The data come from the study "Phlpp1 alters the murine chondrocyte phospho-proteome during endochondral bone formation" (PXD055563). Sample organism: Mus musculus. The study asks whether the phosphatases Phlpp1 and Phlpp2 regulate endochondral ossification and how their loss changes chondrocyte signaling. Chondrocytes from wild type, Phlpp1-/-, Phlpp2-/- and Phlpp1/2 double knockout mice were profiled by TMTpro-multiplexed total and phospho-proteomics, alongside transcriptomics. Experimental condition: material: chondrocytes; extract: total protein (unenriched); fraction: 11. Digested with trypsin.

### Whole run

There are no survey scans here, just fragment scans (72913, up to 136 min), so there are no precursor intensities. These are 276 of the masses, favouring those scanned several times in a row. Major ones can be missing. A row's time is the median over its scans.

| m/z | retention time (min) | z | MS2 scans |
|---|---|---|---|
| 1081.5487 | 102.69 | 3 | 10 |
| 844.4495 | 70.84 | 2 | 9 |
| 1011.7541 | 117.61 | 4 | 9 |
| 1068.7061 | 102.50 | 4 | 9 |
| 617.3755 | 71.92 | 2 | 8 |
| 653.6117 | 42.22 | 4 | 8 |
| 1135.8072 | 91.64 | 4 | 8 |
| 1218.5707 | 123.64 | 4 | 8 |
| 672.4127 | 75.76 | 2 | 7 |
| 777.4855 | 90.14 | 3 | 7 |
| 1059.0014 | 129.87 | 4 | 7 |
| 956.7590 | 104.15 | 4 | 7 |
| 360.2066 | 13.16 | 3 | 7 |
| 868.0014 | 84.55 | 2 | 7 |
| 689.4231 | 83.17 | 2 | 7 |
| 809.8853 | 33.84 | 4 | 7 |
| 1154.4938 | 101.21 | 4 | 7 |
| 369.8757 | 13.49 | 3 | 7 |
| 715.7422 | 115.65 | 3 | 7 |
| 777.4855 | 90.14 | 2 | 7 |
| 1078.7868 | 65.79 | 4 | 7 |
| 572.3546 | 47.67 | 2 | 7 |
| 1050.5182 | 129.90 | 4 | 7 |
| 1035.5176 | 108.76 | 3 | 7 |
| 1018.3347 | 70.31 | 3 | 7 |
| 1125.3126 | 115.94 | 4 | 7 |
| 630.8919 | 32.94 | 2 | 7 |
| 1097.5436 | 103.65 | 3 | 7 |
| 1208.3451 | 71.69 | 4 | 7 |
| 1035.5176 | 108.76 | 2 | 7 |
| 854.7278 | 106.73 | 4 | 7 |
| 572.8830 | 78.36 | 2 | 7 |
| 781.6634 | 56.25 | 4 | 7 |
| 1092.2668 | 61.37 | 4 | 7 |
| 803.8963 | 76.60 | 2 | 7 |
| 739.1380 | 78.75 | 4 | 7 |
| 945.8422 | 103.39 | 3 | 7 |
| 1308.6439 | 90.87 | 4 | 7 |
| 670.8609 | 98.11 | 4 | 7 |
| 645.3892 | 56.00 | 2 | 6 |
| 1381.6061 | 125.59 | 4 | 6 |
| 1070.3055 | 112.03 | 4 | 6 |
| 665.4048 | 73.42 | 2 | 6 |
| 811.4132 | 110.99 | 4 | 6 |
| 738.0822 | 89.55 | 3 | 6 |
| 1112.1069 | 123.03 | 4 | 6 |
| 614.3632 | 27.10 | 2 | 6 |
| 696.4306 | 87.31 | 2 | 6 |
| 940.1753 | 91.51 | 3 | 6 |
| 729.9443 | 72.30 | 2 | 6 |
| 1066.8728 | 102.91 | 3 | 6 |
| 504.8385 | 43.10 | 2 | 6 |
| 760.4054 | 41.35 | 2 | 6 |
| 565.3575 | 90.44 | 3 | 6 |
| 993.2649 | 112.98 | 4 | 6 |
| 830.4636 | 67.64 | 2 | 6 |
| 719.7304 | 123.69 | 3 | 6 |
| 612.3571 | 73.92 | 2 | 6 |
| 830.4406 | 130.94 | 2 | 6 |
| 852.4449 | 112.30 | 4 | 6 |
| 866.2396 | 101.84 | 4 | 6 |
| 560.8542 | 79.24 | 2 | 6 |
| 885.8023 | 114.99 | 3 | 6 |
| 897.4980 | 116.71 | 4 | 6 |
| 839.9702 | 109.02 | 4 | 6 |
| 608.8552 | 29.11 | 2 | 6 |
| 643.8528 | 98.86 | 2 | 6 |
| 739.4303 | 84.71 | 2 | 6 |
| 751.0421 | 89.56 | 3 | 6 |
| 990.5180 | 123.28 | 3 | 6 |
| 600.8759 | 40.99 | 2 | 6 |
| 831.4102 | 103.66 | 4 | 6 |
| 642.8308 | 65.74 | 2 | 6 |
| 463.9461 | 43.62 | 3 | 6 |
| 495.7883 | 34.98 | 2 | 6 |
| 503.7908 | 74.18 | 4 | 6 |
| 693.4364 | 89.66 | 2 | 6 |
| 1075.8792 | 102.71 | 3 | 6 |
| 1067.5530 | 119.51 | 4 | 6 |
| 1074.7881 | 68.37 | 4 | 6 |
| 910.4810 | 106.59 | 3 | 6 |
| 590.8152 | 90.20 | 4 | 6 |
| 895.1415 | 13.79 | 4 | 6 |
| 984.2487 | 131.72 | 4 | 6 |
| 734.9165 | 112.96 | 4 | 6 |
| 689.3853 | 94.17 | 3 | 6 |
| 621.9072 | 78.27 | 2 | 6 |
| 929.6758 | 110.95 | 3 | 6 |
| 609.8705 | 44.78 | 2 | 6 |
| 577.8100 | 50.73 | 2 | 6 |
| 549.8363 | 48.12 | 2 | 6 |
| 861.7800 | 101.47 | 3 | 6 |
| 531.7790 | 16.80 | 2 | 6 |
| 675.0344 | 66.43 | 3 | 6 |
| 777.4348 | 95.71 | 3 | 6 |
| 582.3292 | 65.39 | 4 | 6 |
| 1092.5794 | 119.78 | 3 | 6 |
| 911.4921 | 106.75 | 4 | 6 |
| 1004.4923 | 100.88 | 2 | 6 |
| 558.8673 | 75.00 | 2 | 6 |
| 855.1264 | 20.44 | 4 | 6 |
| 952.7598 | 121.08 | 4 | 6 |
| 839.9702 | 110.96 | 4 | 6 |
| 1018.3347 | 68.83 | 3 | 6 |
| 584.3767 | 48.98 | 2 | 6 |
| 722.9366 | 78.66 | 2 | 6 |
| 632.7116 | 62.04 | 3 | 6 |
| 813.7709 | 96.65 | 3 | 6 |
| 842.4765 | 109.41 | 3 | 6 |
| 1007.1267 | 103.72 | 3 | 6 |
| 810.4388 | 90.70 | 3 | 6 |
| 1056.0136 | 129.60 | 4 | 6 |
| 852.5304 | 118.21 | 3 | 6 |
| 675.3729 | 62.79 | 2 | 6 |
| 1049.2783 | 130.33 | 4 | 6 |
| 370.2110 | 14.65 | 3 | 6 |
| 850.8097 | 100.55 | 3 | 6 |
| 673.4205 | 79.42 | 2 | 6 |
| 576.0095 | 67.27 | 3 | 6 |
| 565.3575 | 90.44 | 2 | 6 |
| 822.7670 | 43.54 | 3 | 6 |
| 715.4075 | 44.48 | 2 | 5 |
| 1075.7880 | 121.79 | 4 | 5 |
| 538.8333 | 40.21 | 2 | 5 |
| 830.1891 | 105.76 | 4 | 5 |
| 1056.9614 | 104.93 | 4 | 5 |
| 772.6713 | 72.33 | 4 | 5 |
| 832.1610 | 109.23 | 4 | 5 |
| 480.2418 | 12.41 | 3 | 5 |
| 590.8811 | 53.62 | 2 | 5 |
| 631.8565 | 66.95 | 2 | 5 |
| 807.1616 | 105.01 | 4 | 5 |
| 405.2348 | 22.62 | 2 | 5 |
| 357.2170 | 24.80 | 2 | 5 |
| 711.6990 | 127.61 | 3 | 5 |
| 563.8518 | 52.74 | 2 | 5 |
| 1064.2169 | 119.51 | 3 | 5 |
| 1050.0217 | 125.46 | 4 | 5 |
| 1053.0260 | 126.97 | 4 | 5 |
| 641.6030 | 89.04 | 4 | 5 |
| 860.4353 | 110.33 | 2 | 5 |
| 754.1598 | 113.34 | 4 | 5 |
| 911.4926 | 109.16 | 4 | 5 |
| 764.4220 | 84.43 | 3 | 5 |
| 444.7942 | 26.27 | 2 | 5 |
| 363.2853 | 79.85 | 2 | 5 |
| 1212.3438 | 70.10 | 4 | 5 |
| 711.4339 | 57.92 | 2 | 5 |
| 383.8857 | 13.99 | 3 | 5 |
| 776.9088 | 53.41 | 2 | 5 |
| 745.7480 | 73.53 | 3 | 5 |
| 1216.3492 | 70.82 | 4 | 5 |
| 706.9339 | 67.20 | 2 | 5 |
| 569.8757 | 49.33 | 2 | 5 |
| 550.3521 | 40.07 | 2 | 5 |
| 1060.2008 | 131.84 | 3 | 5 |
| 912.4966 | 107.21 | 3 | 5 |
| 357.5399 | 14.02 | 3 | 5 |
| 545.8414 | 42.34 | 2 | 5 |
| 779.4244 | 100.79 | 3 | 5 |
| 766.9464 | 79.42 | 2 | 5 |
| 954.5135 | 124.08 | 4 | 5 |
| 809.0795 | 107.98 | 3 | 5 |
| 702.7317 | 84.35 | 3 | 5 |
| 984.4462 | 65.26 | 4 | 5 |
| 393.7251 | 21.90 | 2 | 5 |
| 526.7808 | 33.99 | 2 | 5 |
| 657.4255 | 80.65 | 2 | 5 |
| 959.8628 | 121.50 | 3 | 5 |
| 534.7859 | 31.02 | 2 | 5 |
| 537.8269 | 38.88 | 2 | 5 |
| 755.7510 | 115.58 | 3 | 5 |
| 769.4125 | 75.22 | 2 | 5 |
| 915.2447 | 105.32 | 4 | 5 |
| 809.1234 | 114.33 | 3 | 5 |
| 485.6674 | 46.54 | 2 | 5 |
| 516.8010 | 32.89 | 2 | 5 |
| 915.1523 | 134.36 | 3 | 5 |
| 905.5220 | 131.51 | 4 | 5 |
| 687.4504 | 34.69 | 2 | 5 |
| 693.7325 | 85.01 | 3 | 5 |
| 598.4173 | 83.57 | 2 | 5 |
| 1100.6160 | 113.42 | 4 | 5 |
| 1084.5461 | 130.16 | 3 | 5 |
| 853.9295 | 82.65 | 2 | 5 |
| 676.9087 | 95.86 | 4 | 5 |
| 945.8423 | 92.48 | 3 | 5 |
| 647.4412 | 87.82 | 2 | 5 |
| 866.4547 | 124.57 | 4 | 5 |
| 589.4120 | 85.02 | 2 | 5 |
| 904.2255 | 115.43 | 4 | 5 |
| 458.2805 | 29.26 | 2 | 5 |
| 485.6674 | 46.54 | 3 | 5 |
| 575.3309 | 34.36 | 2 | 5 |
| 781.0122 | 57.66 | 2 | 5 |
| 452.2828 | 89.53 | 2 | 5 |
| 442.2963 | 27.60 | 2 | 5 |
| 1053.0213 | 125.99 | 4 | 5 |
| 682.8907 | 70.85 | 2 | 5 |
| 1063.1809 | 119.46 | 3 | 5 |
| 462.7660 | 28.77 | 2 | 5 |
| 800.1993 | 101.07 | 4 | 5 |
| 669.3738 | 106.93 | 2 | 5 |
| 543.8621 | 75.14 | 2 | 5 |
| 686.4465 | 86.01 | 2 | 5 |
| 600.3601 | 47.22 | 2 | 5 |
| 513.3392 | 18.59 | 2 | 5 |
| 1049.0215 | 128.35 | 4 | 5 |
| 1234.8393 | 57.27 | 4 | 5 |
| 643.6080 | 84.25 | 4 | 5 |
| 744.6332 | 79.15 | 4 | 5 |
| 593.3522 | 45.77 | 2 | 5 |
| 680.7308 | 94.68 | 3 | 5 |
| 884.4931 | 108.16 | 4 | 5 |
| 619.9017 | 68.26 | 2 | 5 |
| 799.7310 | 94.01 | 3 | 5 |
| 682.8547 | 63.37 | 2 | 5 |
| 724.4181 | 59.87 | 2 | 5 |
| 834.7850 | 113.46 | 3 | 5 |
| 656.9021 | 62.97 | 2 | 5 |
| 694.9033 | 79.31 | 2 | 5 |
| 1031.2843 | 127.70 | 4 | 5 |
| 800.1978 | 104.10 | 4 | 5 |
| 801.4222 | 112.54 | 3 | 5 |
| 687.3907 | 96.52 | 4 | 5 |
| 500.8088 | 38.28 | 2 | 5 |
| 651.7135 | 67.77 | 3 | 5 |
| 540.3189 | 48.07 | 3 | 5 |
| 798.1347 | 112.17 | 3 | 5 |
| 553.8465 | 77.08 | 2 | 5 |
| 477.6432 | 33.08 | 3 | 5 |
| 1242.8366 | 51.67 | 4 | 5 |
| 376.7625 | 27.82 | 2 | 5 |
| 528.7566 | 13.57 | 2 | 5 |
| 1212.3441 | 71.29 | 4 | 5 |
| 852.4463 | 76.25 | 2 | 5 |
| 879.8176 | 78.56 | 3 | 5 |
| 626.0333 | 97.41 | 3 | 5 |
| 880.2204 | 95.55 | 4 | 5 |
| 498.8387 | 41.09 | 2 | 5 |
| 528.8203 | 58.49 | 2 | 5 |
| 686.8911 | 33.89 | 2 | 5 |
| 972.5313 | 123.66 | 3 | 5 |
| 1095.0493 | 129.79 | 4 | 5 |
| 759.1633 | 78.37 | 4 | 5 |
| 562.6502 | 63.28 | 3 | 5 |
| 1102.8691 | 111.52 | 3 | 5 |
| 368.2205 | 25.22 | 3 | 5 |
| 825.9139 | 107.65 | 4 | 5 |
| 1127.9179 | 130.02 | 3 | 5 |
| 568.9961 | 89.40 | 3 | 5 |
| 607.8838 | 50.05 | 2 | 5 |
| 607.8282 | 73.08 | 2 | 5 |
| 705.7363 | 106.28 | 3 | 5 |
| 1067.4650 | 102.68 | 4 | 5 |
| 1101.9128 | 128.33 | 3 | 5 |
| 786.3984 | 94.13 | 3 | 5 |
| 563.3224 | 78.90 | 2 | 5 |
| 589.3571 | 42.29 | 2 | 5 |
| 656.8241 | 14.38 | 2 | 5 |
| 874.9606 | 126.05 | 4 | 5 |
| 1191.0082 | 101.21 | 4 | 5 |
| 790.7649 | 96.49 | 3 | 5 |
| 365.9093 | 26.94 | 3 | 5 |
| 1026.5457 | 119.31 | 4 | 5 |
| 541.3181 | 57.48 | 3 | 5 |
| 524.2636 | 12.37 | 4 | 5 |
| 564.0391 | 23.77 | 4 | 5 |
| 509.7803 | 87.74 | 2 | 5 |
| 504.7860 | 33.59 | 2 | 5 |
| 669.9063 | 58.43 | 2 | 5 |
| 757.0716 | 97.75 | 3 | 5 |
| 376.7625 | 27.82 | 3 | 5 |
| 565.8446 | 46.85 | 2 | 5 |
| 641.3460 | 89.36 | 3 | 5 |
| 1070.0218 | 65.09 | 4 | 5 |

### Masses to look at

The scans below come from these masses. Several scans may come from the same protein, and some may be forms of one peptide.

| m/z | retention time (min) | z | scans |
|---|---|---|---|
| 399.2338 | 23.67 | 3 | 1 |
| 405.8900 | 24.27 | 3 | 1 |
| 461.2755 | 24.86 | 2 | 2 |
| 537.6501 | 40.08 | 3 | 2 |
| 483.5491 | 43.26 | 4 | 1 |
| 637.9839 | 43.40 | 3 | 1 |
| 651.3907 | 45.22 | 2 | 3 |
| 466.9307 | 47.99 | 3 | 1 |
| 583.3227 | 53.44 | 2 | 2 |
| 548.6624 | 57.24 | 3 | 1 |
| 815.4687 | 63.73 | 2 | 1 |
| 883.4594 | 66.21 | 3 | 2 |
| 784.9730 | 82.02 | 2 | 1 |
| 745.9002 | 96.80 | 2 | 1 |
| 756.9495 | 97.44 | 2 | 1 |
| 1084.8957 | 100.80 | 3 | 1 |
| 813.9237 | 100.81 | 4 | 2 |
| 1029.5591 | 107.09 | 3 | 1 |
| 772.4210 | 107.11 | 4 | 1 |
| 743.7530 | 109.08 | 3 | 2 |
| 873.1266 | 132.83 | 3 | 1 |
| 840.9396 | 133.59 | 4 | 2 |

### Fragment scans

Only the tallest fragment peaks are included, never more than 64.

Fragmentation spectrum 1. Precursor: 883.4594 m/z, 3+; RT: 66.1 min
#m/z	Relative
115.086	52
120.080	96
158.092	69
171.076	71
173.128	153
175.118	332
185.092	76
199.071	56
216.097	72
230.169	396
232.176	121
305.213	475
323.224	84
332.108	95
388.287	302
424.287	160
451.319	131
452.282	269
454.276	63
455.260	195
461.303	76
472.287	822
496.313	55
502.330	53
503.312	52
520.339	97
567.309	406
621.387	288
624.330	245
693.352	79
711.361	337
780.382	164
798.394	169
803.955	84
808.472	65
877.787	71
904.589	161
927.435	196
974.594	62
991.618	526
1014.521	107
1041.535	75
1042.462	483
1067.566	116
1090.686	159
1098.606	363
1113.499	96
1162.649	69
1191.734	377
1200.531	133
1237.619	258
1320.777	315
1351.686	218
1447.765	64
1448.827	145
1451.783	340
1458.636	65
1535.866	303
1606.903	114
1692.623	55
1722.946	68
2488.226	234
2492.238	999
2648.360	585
Best match: [TMTpro]-FN[Deamidated]GSSEDASQETVSK[TMTpro]PSLR
Probability correct: 0.99
What each peak is:
120.080 → imm(F)
158.092 → y1-NH3
175.118 → y1
185.092 → PS internal
216.097 → SQ internal
305.213 → whole tag
332.108 → SED internal
424.287 → a1
452.282 → b1
454.276 → y4-H2O
455.260 → y4-NH3
472.287 → y4
496.313 → y6^2
502.330 → SK[TMTpro]-H2O internal
520.339 → SK[TMTpro] internal
567.309 → b2
624.330 → b3
693.352 → b4-H2O
711.361 → b4
780.382 → b5-H2O
798.394 → b5
803.955 → y12^2
877.787 → prec-NH3^3
904.589 → y5
927.435 → b6
974.594 → y6-NH3
991.618 → y6
1041.535 → y17^2
1042.462 → b7
1090.686 → y7
1113.499 → b8
1191.734 → y8
1200.531 → b9
1237.619 → b18^2
1320.777 → y9
1448.827 → y10
1535.866 → y11
1606.903 → y12
2648.360 → prec

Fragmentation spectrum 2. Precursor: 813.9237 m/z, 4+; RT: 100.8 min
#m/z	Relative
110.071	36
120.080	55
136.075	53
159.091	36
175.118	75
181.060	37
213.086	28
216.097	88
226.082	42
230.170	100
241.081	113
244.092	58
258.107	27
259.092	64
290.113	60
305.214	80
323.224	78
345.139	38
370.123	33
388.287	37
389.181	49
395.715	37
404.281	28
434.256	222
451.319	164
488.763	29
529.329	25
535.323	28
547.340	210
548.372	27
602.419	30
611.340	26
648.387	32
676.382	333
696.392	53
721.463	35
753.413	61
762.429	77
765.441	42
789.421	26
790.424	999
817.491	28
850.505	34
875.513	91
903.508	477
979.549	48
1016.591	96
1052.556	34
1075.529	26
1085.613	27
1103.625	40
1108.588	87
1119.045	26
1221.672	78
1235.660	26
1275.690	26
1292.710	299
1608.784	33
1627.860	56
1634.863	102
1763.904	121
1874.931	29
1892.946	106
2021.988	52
Best match: [TMTpro]-ELENLLSQEEEENVALEEENK[TMTpro]R
Probability correct: 0.99
What each peak is:
175.118 → y1
216.097 → SQ internal
226.082 → EN-H2O internal
241.081 → EE-H2O internal
244.092 → EN internal
258.107 → QE internal
259.092 → EE internal
305.214 → whole tag
345.139 → SQE internal
434.256 → b1
529.329 → b2-H2O
547.340 → b2
611.340 → y7^2
648.387 → a3
676.382 → b3
696.392 → y9^2
721.463 → y3
753.413 → y10^2
762.429 → a4
790.424 → b4
850.505 → y4
875.513 → a5
903.508 → b5
979.549 → y5
1016.591 → b6
1075.529 → y15^2
1085.613 → b7-H2O
1103.625 → b7
1108.588 → y6
1119.045 → y16^2
1221.672 → y7
1275.690 → y8-NH3
1292.710 → y8
1634.863 → y11
1763.904 → y12
1874.931 → y13-H2O
1892.946 → y13
2021.988 → y14

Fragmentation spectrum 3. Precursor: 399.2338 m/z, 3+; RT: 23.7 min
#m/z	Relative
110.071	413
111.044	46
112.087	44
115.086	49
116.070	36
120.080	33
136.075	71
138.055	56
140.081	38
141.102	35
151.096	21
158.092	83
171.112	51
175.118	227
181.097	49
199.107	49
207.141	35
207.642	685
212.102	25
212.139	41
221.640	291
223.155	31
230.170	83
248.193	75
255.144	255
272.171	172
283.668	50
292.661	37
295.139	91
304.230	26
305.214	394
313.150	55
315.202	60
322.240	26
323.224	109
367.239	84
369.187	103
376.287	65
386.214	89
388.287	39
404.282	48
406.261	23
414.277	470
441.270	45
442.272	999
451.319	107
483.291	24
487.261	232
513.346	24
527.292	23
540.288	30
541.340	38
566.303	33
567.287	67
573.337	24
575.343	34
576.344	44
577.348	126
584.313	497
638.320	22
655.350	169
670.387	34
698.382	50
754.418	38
Best match: [TMTpro]-HVAPTNPR
Probability correct: 0.99
What each peak is:
110.071 → imm(H)
112.087 → imm(R-NH3)
158.092 → y1-NH3
171.112 → VA internal
175.118 → y1
181.097 → PT-H2O internal
199.107 → PT internal
212.102 → NP internal
221.640 → b1^2
255.144 → y2-NH3
272.171 → y2
292.661 → y5^2
295.139 → PTN-H2O internal
305.214 → whole tag
313.150 → PTN internal
369.187 → y3-NH3
386.214 → y3
414.277 → a1
442.272 → b1
487.261 → y4
513.346 → a2
541.340 → b2
566.303 → y5-H2O
567.287 → y5-NH3
584.313 → y5
638.320 → y6-NH3
655.350 → y6
754.418 → y7

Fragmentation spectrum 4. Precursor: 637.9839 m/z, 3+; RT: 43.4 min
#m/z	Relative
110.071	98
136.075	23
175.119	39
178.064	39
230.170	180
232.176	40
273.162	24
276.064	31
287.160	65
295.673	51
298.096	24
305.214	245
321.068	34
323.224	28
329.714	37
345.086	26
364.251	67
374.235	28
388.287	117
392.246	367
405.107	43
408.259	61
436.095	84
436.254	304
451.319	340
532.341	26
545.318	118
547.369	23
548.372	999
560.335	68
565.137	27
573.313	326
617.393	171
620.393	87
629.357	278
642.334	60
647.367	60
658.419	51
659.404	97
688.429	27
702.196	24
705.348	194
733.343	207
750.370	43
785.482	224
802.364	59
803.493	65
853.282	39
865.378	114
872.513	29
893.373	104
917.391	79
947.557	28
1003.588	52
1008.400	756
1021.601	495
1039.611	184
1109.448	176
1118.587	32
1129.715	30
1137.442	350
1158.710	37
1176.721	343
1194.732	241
Best match: [TMTpro]-MHC[Carbamidomethyl]C[Carbamidomethyl]DEVQPK[TMTpro]
Probability correct: 0.99
What each peak is:
110.071 → imm(H)
276.064 → C[Carbamidomethyl]D internal
287.160 → b2^2
298.096 → HC[Carbamidomethyl] internal
305.214 → whole tag
321.068 → C[Carbamidomethyl]C[Carbamidomethyl] internal
405.107 → C[Carbamidomethyl]DE internal
408.259 → a1
436.095 → C[Carbamidomethyl]C[Carbamidomethyl]D internal
436.254 → b1
451.319 → y1
545.318 → a2
548.372 → y2
565.137 → C[Carbamidomethyl]C[Carbamidomethyl]DE internal
573.313 → b2
658.419 → y3-H2O
659.404 → y3-NH3
705.348 → a3
733.343 → b3
865.378 → a4
893.373 → b4
1008.400 → b5
1109.448 → a6
1137.442 → b6

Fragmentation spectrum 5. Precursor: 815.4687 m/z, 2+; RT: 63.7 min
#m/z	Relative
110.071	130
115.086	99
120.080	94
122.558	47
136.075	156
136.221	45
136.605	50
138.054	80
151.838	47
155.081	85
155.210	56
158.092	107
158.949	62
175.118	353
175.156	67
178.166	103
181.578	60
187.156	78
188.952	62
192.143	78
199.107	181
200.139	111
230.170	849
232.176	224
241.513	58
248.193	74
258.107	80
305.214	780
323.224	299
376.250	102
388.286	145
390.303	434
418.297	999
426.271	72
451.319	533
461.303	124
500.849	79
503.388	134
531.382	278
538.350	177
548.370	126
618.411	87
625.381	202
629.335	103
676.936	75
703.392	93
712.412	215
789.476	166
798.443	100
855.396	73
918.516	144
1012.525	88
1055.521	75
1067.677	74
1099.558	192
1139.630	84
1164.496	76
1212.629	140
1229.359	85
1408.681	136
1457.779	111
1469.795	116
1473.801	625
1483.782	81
Best match: [TMTpro]-LLSGNESSSK[TMTpro]
Probability correct: 0.99
What each peak is:
305.214 → whole tag
390.303 → a1
418.297 → b1
451.319 → y1
503.388 → a2
531.382 → b2
538.350 → y2
618.411 → b3
625.381 → y3
712.412 → y4
789.476 → b5
918.516 → b6
1012.525 → y7
1099.558 → y8
1212.629 → y9

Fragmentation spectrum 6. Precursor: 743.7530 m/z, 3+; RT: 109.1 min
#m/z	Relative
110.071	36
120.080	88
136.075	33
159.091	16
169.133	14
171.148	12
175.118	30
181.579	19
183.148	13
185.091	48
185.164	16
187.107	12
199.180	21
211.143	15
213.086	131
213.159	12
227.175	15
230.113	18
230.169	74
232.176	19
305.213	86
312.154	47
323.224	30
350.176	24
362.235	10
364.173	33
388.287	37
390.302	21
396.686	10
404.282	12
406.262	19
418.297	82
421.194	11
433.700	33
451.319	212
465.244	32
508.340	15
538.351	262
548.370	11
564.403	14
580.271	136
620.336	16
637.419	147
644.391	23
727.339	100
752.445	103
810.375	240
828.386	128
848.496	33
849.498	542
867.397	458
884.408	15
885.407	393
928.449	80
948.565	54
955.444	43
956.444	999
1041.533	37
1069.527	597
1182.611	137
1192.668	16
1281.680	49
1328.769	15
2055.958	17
Best match: [TMTpro]-C[Carbamidomethyl]DFTGALIVVPDVSK[TMTpro]
Probability correct: 0.99
What each peak is:
120.080 → imm(F)
185.091 → PD-CO internal
185.164 → IV-CO internal
187.107 → VS internal
199.180 → LI-CO internal
213.086 → PD internal
213.159 → IV internal
227.175 → LI internal
230.113 → TGA internal
305.213 → whole tag
312.154 → VPD internal
451.319 → y1
465.244 → b1
538.351 → y2
580.271 → b2
637.419 → y3
727.339 → b3
752.445 → y4
810.375 → b4-H2O
828.386 → b4
849.498 → y5
867.397 → b5-H2O
885.407 → b5
928.449 → a6
948.565 → y6
956.444 → b6
1041.533 → a7
1069.527 → b7
1182.611 → b8
1281.680 → b9

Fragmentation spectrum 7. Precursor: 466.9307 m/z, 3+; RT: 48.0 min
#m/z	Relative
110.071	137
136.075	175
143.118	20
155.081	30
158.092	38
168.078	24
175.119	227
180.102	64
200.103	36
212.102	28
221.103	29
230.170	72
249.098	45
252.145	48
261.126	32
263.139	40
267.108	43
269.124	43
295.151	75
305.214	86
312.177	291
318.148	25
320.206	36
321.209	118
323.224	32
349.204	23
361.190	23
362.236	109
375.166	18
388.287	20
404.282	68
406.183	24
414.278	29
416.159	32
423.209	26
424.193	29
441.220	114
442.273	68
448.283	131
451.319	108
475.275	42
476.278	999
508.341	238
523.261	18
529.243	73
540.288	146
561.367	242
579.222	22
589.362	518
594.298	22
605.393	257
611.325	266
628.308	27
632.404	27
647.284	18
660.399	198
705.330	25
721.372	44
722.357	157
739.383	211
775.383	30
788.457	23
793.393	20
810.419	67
Best match: [TMTpro]-GNLAQAVEHR
Probability correct: 0.99
What each peak is:
110.071 → imm(H)
158.092 → y1-NH3
175.119 → y1
200.103 → AQ internal
249.098 → EH-H2O internal
267.108 → EH internal
295.151 → y2-NH3
305.214 → whole tag
312.177 → y2
361.190 → y6-H2O^2
362.236 → b1
423.209 → y3-H2O
424.193 → y3-NH3
441.220 → y3
448.283 → a2
476.278 → b2
523.261 → y4-NH3
540.288 → y4
561.367 → a3
589.362 → b3
594.298 → y5-NH3
611.325 → y5
632.404 → a4
660.399 → b4
721.372 → y6-H2O
722.357 → y6-NH3
739.383 → y6
788.457 → b5
793.393 → y7-NH3
810.419 → y7

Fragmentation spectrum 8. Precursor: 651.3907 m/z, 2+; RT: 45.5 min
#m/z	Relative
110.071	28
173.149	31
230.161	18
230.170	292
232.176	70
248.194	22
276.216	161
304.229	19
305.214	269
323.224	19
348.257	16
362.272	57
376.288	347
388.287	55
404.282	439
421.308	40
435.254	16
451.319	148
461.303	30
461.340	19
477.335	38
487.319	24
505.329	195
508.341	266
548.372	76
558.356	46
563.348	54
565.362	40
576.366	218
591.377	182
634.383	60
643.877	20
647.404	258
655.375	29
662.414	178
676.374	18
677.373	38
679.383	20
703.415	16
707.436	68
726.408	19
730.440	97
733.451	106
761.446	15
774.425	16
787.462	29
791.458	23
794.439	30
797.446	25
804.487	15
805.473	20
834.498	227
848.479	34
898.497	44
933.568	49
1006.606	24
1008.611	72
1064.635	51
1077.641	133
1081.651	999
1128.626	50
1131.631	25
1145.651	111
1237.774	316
Best match: [TMTpro]-VTAAM[Oxidation]GK[TMTpro]
Probability correct: 0.99
What each peak is:
305.214 → whole tag
376.288 → a1
404.282 → b1
451.319 → y1
477.335 → a2
487.319 → b2-H2O
505.329 → b2
508.341 → y2
548.372 → a3
558.356 → b3-H2O
576.366 → b3
591.377 → y3-CH4SO
647.404 → b4
655.375 → y3
662.414 → y4-CH4SO
726.408 → y4
730.440 → b5-CH4SO
733.451 → y5-CH4SO
787.462 → b6-CH4SO
794.439 → b5
797.446 → y5
834.498 → y6-CH4SO
898.497 → y6

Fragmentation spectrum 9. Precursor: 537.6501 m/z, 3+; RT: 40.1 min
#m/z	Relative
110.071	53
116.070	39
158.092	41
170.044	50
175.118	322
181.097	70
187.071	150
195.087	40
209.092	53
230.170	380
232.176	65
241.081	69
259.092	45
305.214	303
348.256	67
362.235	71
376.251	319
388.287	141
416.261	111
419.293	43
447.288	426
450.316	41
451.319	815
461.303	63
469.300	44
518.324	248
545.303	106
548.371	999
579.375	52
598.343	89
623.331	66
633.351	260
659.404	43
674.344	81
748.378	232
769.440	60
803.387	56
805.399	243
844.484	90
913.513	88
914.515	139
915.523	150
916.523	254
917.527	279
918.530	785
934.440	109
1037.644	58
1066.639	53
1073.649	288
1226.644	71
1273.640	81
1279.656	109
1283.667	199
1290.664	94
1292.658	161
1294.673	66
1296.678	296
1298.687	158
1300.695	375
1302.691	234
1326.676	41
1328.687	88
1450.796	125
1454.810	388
Best match: [TMTpro]-AK[TMTpro]EEELQR
Probability correct: 0.90
What each peak is:
158.092 → y1-NH3
175.118 → y1
305.214 → whole tag
348.256 → a1
376.251 → b1
416.261 → y3
469.300 → b3^2
545.303 → y4
598.343 → b5^2
674.344 → y5
803.387 → y6
1066.639 → b4

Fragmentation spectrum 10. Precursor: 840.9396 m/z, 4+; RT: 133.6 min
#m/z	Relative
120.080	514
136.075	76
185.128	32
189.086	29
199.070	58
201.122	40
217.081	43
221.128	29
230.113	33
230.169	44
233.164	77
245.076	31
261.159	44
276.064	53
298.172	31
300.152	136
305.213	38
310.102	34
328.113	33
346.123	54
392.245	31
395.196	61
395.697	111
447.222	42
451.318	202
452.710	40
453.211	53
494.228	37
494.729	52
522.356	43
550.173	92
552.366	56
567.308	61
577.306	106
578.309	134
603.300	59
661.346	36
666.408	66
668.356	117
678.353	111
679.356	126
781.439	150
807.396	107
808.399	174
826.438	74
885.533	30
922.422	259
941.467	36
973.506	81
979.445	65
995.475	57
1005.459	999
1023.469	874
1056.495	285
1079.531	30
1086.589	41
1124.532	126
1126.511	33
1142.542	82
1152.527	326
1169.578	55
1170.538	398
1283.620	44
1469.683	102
Best match: [TMTpro]-FDTLC[Carbamidomethyl]DLYDTLTITQAVIFC[Carbamidomethyl]NTK[TMTpro]
Probability correct: 0.99
What each peak is:
120.080 → imm(F)
136.075 → imm(Y)
305.213 → whole tag
451.318 → y1
552.366 → y2
567.308 → b2
666.408 → y3
668.356 → b3
781.439 → b4
826.438 → y4
941.467 → b5
973.506 → y5
1056.495 → b6
1086.589 → y6
1169.578 → b7

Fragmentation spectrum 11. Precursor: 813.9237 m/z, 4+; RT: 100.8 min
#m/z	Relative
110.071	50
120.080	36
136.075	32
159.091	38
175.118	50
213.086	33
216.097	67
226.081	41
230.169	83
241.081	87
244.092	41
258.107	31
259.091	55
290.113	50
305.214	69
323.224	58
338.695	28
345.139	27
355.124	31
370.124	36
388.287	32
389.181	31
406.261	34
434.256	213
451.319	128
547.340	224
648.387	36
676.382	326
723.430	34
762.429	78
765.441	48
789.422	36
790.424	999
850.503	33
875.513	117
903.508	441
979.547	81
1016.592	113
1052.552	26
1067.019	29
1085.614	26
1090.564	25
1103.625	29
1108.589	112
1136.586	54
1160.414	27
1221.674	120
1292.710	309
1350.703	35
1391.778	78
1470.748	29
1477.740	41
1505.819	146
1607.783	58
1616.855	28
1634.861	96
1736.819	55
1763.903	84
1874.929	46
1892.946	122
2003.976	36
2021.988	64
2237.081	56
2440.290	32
Same precursor as scan 2 and at about the same time. Recurring here: scan 2's y5, y6, y7, y8, y11, y12, y13 and y14.
Best match: [TMTpro]-ELENLLSQEEEENVALEEENK[TMTpro]R
Probability correct: 0.99
What each peak is:
175.118 → y1
216.097 → SQ internal
226.081 → EN-H2O internal
241.081 → EE-H2O internal
244.092 → EN internal
258.107 → QE internal
259.091 → EE internal
305.214 → whole tag
345.139 → SQE internal
406.261 → a1
434.256 → b1
547.340 → b2
648.387 → a3
676.382 → b3
762.429 → a4
790.424 → b4
850.503 → y4
875.513 → a5
903.508 → b5
979.547 → y5
1016.592 → b6
1067.019 → y15-NH3^2
1085.614 → b7-H2O
1103.625 → b7
1108.589 → y6
1221.674 → y7
1292.710 → y8
1391.778 → y9
1505.819 → y10
1616.855 → y11-H2O
1634.861 → y11
1763.903 → y12
1874.929 → y13-H2O
1892.946 → y13
2003.976 → y14-H2O
2021.988 → y14
2237.081 → y16

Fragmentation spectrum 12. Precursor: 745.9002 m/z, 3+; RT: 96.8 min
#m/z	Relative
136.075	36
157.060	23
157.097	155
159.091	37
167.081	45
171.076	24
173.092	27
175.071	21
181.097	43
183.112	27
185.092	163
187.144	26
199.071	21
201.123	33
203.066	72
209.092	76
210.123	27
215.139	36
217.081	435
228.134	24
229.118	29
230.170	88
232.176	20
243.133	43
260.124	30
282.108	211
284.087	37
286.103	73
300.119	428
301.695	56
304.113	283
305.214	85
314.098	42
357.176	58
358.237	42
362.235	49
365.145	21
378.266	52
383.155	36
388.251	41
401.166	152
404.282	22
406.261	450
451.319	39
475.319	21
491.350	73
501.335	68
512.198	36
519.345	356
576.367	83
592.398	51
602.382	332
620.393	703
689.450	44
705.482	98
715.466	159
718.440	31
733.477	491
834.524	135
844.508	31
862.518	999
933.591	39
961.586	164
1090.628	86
Best match: unassigned

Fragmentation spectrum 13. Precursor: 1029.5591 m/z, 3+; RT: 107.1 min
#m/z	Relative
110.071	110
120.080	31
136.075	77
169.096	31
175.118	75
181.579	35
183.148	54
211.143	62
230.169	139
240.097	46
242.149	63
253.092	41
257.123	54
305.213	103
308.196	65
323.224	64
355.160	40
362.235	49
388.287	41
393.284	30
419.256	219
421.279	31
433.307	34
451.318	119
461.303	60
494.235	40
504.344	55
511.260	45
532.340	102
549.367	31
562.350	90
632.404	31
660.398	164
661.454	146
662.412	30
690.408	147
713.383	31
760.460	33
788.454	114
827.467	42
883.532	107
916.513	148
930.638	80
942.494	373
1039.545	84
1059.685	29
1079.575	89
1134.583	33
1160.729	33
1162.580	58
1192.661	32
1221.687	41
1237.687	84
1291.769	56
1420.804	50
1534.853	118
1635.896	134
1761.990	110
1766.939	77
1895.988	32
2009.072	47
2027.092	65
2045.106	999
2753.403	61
Best match: [TMTpro]-NLQQQYLQMSQEMTELRPLK[TMTpro]
Probability correct: 0.99
What each peak is:
136.075 → imm(Y)
305.213 → whole tag
419.256 → b1
433.307 → y1-H2O
451.318 → y1
504.344 → a2
532.340 → b2
632.404 → a3
660.398 → b3
661.454 → y3
760.460 → a4
788.454 → b4
916.513 → b5
930.638 → y5
1059.685 → y6
1079.575 → b6
1160.729 → y7
1192.661 → b7
1291.769 → y8
1420.804 → y9
1635.896 → y11
1766.939 → y12

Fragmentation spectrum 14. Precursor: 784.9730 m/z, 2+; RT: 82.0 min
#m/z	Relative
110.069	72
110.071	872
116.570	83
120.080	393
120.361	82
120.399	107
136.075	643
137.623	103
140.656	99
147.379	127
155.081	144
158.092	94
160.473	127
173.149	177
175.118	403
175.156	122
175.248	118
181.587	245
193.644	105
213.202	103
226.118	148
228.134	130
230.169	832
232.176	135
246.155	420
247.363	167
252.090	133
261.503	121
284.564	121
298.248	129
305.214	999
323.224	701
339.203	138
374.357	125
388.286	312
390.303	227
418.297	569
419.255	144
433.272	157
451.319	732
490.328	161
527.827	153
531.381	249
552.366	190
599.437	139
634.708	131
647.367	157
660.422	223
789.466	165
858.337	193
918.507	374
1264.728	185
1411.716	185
Best match: [TMTpro]-LLEEEVTK[TMTpro]
Probability correct: 0.99
What each peak is:
305.214 → whole tag
390.303 → a1
418.297 → b1
451.319 → y1
531.381 → b2
552.366 → y2
660.422 → b3
789.466 → b4
918.507 → b5

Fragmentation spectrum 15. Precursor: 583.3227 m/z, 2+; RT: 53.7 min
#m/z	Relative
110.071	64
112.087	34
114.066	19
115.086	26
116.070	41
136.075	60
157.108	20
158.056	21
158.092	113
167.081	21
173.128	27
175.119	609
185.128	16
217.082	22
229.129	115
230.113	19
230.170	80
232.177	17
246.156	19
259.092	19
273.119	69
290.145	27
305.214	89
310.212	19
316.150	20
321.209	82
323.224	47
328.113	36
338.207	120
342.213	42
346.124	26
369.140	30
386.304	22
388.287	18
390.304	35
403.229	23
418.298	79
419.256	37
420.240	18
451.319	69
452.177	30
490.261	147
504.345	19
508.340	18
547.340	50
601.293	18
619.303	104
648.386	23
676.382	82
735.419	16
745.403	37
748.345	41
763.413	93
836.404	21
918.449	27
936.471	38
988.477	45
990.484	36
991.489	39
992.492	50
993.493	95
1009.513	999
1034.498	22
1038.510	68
Best match: [TMTpro]-IEESIDR
Probability correct: 0.95
What each peak is:
112.087 → imm(R-NH3)
157.108 → y1-H2O
158.092 → y1-NH3
175.119 → y1
273.119 → y2-NH3
290.145 → y2
305.214 → whole tag
316.150 → SID internal
328.113 → EES-H2O internal
346.124 → EES internal
390.304 → a1
403.229 → y3
418.298 → b1
490.261 → y4
547.340 → b2
601.293 → y5-H2O
619.303 → y5
648.386 → a3
676.382 → b3
735.419 → a4
745.403 → b4-H2O
748.345 → y6
763.413 → b4

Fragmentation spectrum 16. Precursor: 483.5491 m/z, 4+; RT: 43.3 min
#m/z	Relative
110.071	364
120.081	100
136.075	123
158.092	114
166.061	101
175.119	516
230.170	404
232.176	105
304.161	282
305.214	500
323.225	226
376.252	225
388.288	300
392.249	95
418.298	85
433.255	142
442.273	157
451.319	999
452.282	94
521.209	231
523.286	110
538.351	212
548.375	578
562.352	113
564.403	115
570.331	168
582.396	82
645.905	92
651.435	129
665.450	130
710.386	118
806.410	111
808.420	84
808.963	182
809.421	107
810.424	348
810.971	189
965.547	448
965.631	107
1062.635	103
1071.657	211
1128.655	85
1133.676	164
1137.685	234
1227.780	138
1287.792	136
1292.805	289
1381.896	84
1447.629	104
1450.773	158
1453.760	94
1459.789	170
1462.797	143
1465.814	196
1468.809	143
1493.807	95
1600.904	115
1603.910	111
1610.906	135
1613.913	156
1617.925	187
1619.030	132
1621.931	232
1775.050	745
Best match: [TMTpro]-K[TMTpro]TLDK[TMTpro]EER
Probability correct: 0.65
Competing matches: something unlisted [0.35]
What each peak is:
158.092 → y1-NH3
175.119 → y1
304.161 → y2
305.214 → whole tag
433.255 → y4^2

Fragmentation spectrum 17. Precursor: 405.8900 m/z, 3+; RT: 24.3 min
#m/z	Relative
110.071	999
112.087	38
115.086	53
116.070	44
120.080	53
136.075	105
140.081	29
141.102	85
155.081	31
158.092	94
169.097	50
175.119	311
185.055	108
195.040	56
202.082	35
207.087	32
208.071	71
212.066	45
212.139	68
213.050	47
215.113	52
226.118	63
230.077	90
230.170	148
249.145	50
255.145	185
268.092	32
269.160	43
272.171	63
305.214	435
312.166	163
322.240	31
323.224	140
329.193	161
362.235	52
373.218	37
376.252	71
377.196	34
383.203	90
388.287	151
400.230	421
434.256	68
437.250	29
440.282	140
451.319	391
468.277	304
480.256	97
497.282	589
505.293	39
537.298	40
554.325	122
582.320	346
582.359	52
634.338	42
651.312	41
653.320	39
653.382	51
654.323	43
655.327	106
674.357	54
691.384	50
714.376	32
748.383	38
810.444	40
Best match: [TMTpro]-YNHPAGPR
Probability correct: 0.99
What each peak is:
110.071 → imm(H)
112.087 → imm(R-NH3)
136.075 → imm(Y)
141.102 → PA-CO internal
155.081 → GP internal
158.092 → y1-NH3
169.097 → PA internal
175.119 → y1
226.118 → PAG internal
249.145 → y5^2
255.145 → y2-NH3
272.171 → y2
305.214 → whole tag
312.166 → y3-NH3
329.193 → y3
383.203 → y4-NH3
400.230 → y4
440.282 → a1
468.277 → b1
480.256 → y5-NH3
497.282 → y5
554.325 → a2
582.320 → b2
634.338 → y6
691.384 → a3
748.383 → y7

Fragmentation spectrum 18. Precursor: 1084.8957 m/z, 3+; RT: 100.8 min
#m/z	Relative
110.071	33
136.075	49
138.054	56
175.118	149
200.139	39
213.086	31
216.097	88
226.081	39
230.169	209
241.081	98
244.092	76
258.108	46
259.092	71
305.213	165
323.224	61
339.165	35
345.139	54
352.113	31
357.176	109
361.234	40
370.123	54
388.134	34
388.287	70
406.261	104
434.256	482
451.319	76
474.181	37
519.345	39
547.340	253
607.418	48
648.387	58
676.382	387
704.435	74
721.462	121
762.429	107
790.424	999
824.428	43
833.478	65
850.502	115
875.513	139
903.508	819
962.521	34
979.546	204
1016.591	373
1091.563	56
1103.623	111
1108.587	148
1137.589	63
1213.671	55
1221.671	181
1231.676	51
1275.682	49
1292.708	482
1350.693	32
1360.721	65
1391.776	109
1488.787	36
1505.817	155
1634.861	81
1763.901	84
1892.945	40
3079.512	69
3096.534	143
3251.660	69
Same neutral mass as scan 2, at another charge and at about the same time. The peaks in common include scan 2's y4, y5, y6, y7, y8, y11, y12 and y13.
Best match: [TMTpro]-ELENLLSQEEEENVALEEENK[TMTpro]R
Probability correct: 0.99
What each peak is:
175.118 → y1
216.097 → SQ internal
226.081 → EN-H2O internal
241.081 → EE-H2O internal
244.092 → EN internal
258.108 → QE internal
259.092 → EE internal
305.213 → whole tag
339.165 → LEN-H2O internal
345.139 → SQE internal
357.176 → LEN internal
361.234 → y3^2
370.123 → EEE-H2O internal
388.134 → EEE internal
406.261 → a1
434.256 → b1
474.181 → SQEE internal
519.345 → a2
547.340 → b2
607.418 → y2
648.387 → a3
676.382 → b3
704.435 → y3-NH3
721.462 → y3
762.429 → a4
790.424 → b4
833.478 → y4-NH3
850.502 → y4
875.513 → a5
903.508 → b5
962.521 → y5-NH3
979.546 → y5
1016.591 → b6
1091.563 → y6-NH3
1103.623 → b7
1108.587 → y6
1213.671 → b8-H2O
1221.671 → y7
1231.676 → b8
1275.682 → y8-NH3
1292.708 → y8
1360.721 → b9
1391.776 → y9
1488.787 → y10-NH3
1505.817 → y10
1634.861 → y11
1763.901 → y12
1892.945 → y13

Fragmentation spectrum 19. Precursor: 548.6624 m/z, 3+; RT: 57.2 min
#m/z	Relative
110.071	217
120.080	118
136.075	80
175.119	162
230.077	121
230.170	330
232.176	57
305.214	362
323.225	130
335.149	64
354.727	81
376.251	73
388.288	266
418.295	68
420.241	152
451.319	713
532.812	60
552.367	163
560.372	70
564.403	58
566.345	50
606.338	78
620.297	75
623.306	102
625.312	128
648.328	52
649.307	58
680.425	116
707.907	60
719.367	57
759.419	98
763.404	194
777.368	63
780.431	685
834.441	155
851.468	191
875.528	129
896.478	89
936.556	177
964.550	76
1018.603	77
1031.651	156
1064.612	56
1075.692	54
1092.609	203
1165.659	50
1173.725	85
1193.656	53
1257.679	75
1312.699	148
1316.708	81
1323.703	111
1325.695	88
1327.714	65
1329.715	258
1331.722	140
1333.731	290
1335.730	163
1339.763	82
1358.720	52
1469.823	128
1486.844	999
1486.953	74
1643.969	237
Best match: [TMTpro]-RFGDAIQTK[TMTpro]
Probability correct: 0.99
What each peak is:
120.080 → imm(F)
305.214 → whole tag
451.319 → y1
552.367 → y2
680.425 → y3
763.404 → b4-NH3
780.431 → b4
834.441 → b5-NH3
851.468 → b5
936.556 → a6
964.550 → b6
1064.612 → a7
1092.609 → b7
1165.659 → y8-H2O
1193.656 → b8
1643.969 → prec

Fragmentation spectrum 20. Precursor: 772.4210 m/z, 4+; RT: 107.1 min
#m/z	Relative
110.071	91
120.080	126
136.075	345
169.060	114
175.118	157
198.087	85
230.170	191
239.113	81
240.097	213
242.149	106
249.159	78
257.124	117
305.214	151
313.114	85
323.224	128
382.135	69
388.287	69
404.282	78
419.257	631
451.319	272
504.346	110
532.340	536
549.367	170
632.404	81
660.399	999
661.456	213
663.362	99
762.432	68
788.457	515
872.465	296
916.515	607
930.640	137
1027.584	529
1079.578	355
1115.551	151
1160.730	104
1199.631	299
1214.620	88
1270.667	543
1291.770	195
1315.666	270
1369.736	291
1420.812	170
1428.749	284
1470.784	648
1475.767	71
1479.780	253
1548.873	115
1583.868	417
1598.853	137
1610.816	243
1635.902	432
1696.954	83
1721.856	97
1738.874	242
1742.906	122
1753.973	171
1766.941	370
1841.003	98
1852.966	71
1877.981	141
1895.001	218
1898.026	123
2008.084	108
Same neutral mass as scan 13, at another charge and at about the same time. Shared peaks include scan 13's y1, y3, y5, y7, y8, y9, y11 and y12.
Best match: [TMTpro]-NLQQQYLQMSQEMTELRPLK[TMTpro]
Probability correct: 0.99
What each peak is:
136.075 → imm(Y)
242.149 → LQ internal
257.124 → QQ internal
305.214 → whole tag
419.257 → b1
451.319 → y1
504.346 → a2
532.340 → b2
632.404 → a3
660.399 → b3
661.456 → y3
788.457 → b4
916.515 → b5
930.640 → y5
1079.578 → b6
1160.730 → y7
1291.770 → y8
1420.812 → y9
1548.873 → y10
1635.902 → y11
1766.941 → y12
1877.981 → y13-NH3
1895.001 → y13
2008.084 → y14

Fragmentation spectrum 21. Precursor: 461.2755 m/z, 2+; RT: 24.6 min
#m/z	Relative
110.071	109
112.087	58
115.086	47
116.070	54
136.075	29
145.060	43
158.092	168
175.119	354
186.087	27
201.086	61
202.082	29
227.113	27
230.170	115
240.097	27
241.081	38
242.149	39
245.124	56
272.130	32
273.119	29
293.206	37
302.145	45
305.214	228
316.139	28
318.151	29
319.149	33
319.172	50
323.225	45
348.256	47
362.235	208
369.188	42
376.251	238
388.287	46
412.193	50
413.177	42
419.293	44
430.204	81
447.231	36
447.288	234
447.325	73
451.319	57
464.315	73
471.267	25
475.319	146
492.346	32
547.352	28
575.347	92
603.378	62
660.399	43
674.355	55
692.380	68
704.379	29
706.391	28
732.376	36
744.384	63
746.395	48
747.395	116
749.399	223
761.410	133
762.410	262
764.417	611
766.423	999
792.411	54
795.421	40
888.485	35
Best match: [TMTpro]-GLGAGSR
Probability correct: 0.90
What each peak is:
112.087 → imm(R-NH3)
158.092 → y1-NH3
175.119 → y1
186.087 → GAG internal
242.149 → LGA internal
245.124 → y2-NH3
273.119 → GAGS internal
302.145 → y3-NH3
305.214 → whole tag
319.172 → y3
362.235 → b1
430.204 → y5-NH3
447.231 → y5
447.325 → a2
475.319 → b2
603.378 → b4
660.399 → b5

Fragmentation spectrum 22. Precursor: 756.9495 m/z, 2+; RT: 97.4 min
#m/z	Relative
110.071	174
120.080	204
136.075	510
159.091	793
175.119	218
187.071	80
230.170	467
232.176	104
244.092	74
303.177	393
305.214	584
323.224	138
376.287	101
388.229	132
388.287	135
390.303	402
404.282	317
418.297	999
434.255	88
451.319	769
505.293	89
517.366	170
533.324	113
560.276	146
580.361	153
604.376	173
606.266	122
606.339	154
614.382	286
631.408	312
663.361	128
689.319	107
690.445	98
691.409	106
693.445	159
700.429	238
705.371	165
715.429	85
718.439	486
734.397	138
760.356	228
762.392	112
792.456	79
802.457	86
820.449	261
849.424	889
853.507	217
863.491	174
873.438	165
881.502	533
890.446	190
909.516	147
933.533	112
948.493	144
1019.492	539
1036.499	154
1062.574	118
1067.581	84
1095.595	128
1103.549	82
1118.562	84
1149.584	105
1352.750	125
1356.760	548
Best match: [TMTpro]-LWSELEK[TMTpro]
Probability correct: 0.99
What each peak is:
159.091 → imm(W)
305.214 → whole tag
390.303 → a1
418.297 → b1
451.319 → y1
580.361 → y2
604.376 → b2
691.409 → b3
693.445 → y3
792.456 → a4
820.449 → b4
909.516 → y5
933.533 → b5
1062.574 → b6
1095.595 → y6
Likely interfering peptide: [TMTpro]-VLNSYWVGEDSTYK[TMTpro] [z=3] - b2 517.366, y2 614.382, b3 631.408, y3 715.429, b4 718.439, y4 802.457, b5 881.502, b6 1067.581, y7 1103.549

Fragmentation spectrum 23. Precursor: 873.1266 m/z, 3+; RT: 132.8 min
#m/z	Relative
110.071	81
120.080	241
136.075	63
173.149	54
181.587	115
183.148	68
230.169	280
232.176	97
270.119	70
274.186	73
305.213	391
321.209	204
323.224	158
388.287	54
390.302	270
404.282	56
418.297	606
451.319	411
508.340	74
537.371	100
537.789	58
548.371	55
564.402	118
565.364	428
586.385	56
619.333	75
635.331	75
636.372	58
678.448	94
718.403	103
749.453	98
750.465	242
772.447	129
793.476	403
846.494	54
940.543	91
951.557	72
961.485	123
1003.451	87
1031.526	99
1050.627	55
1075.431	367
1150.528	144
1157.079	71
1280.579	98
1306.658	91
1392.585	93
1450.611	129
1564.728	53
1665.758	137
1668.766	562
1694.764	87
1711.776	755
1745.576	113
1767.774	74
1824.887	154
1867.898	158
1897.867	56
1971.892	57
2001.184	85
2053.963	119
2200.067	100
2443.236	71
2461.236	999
Best match: [TMTpro]-LFLDFLEEFQGSDGEIK[TMTpro] with a sodium ion in place of a proton (+21.982 Da); the site is not settled
Probability correct: 0.90
What each peak is:
120.080 → imm(F)
305.213 → whole tag
390.302 → a1
418.297 → b1
451.319 → y1
537.371 → a2
564.402 → y2
565.364 → b2
678.448 → b3
750.465 → y4
793.476 → b4
940.543 → b5
1031.526 → y7
1306.658 → y9
1564.728 → y11
1824.887 → y13
1867.898 → b13
2053.963 → b15
2200.067 → y16

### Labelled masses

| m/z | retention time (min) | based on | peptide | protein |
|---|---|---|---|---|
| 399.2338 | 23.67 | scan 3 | [TMTpro]-HVAPTNPR | Mcm6 |
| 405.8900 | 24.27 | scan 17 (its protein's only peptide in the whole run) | [TMTpro]-YNHPAGPR | Mpc2 (rests on one peptide) |
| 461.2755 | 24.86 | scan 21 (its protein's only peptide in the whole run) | [TMTpro]-GLGAGSR | Uncharacterized protein (Q8C800) (rests on one peptide) |
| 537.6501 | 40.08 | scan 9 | [TMTpro]-AK[TMTpro]EEELQR | Golgb1 |
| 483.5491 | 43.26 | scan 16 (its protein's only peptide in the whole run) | [TMTpro]-K[TMTpro]TLDK[TMTpro]EER (uncertain) | Ubr3, if the peptide is right (rests on one peptide) |
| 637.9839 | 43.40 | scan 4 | [TMTpro]-MHC[Carbamidomethyl]C[Carbamidomethyl]DEVQPK[TMTpro] | Mcm6 |
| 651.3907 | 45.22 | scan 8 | [TMTpro]-VTAAM[Oxidation]GK[TMTpro] | Rpl27 |
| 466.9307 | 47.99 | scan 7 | [TMTpro]-GNLAQAVEHR | Golgb1 |
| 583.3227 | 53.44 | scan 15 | [TMTpro]-IEESIDR | Mcm6 (or a close relative) |
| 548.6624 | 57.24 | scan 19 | [TMTpro]-RFGDAIQTK[TMTpro] | Golgb1 |
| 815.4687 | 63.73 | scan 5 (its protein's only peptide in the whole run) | [TMTpro]-LLSGNESSSK[TMTpro] | Fam133b (rests on one peptide) |
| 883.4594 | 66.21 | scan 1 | [TMTpro]-FN[Deamidated]GSSEDASQETVSK[TMTpro]PSLR | Mcm6 |
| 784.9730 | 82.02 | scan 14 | [TMTpro]-LLEEEVTK[TMTpro] | Golgb1 |
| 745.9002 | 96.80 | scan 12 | no label | - |
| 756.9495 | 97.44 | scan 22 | [TMTpro]-LWSELEK[TMTpro] | Golgb1 |
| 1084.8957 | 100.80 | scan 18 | [TMTpro]-ELENLLSQEEEENVALEEENK[TMTpro]R | Golgb1 |
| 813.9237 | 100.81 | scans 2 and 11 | [TMTpro]-ELENLLSQEEEENVALEEENK[TMTpro]R | Golgb1 |
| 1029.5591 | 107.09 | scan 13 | [TMTpro]-NLQQQYLQMSQEMTELRPLK[TMTpro] | Golgb1 |
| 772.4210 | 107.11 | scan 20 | [TMTpro]-NLQQQYLQMSQEMTELRPLK[TMTpro] | Golgb1 |
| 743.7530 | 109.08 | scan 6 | [TMTpro]-C[Carbamidomethyl]DFTGALIVVPDVSK[TMTpro] | Mcm6 |
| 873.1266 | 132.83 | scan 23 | [TMTpro]-LFLDFLEEFQGSDGEIK[TMTpro] with a sodium ion in place of a proton (+21.982 Da) (unlocalised) | Mcm6 |
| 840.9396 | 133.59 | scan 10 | [TMTpro]-FDTLC[Carbamidomethyl]DLYDTLTITQAVIFC[Carbamidomethyl]NTK[TMTpro] | Eif4a3 |

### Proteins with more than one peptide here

- Scans 1, 3, 4, 6, 15 and 23: 6 peptides of DNA replication licensing factor MCM6 (Mcm6, P97311). These scans cover residues 29-45, 242-256, 302-309, 559-565, 634-643 and 696-714 of its 821 residues. 1 of the peptides could also come from a close relative.
- Scans 2, 7, 9, 11, 13, 14, 18, 19, 20 and 22: 7 peptides of Golgb1 protein (Golgb1, B2RWW2). These scans cover residues 1874-1881, 2049-2058, 2202-2210, 2400-2421, 2617-2624, 2827-2833 and 2879-2898 of its 3238 residues.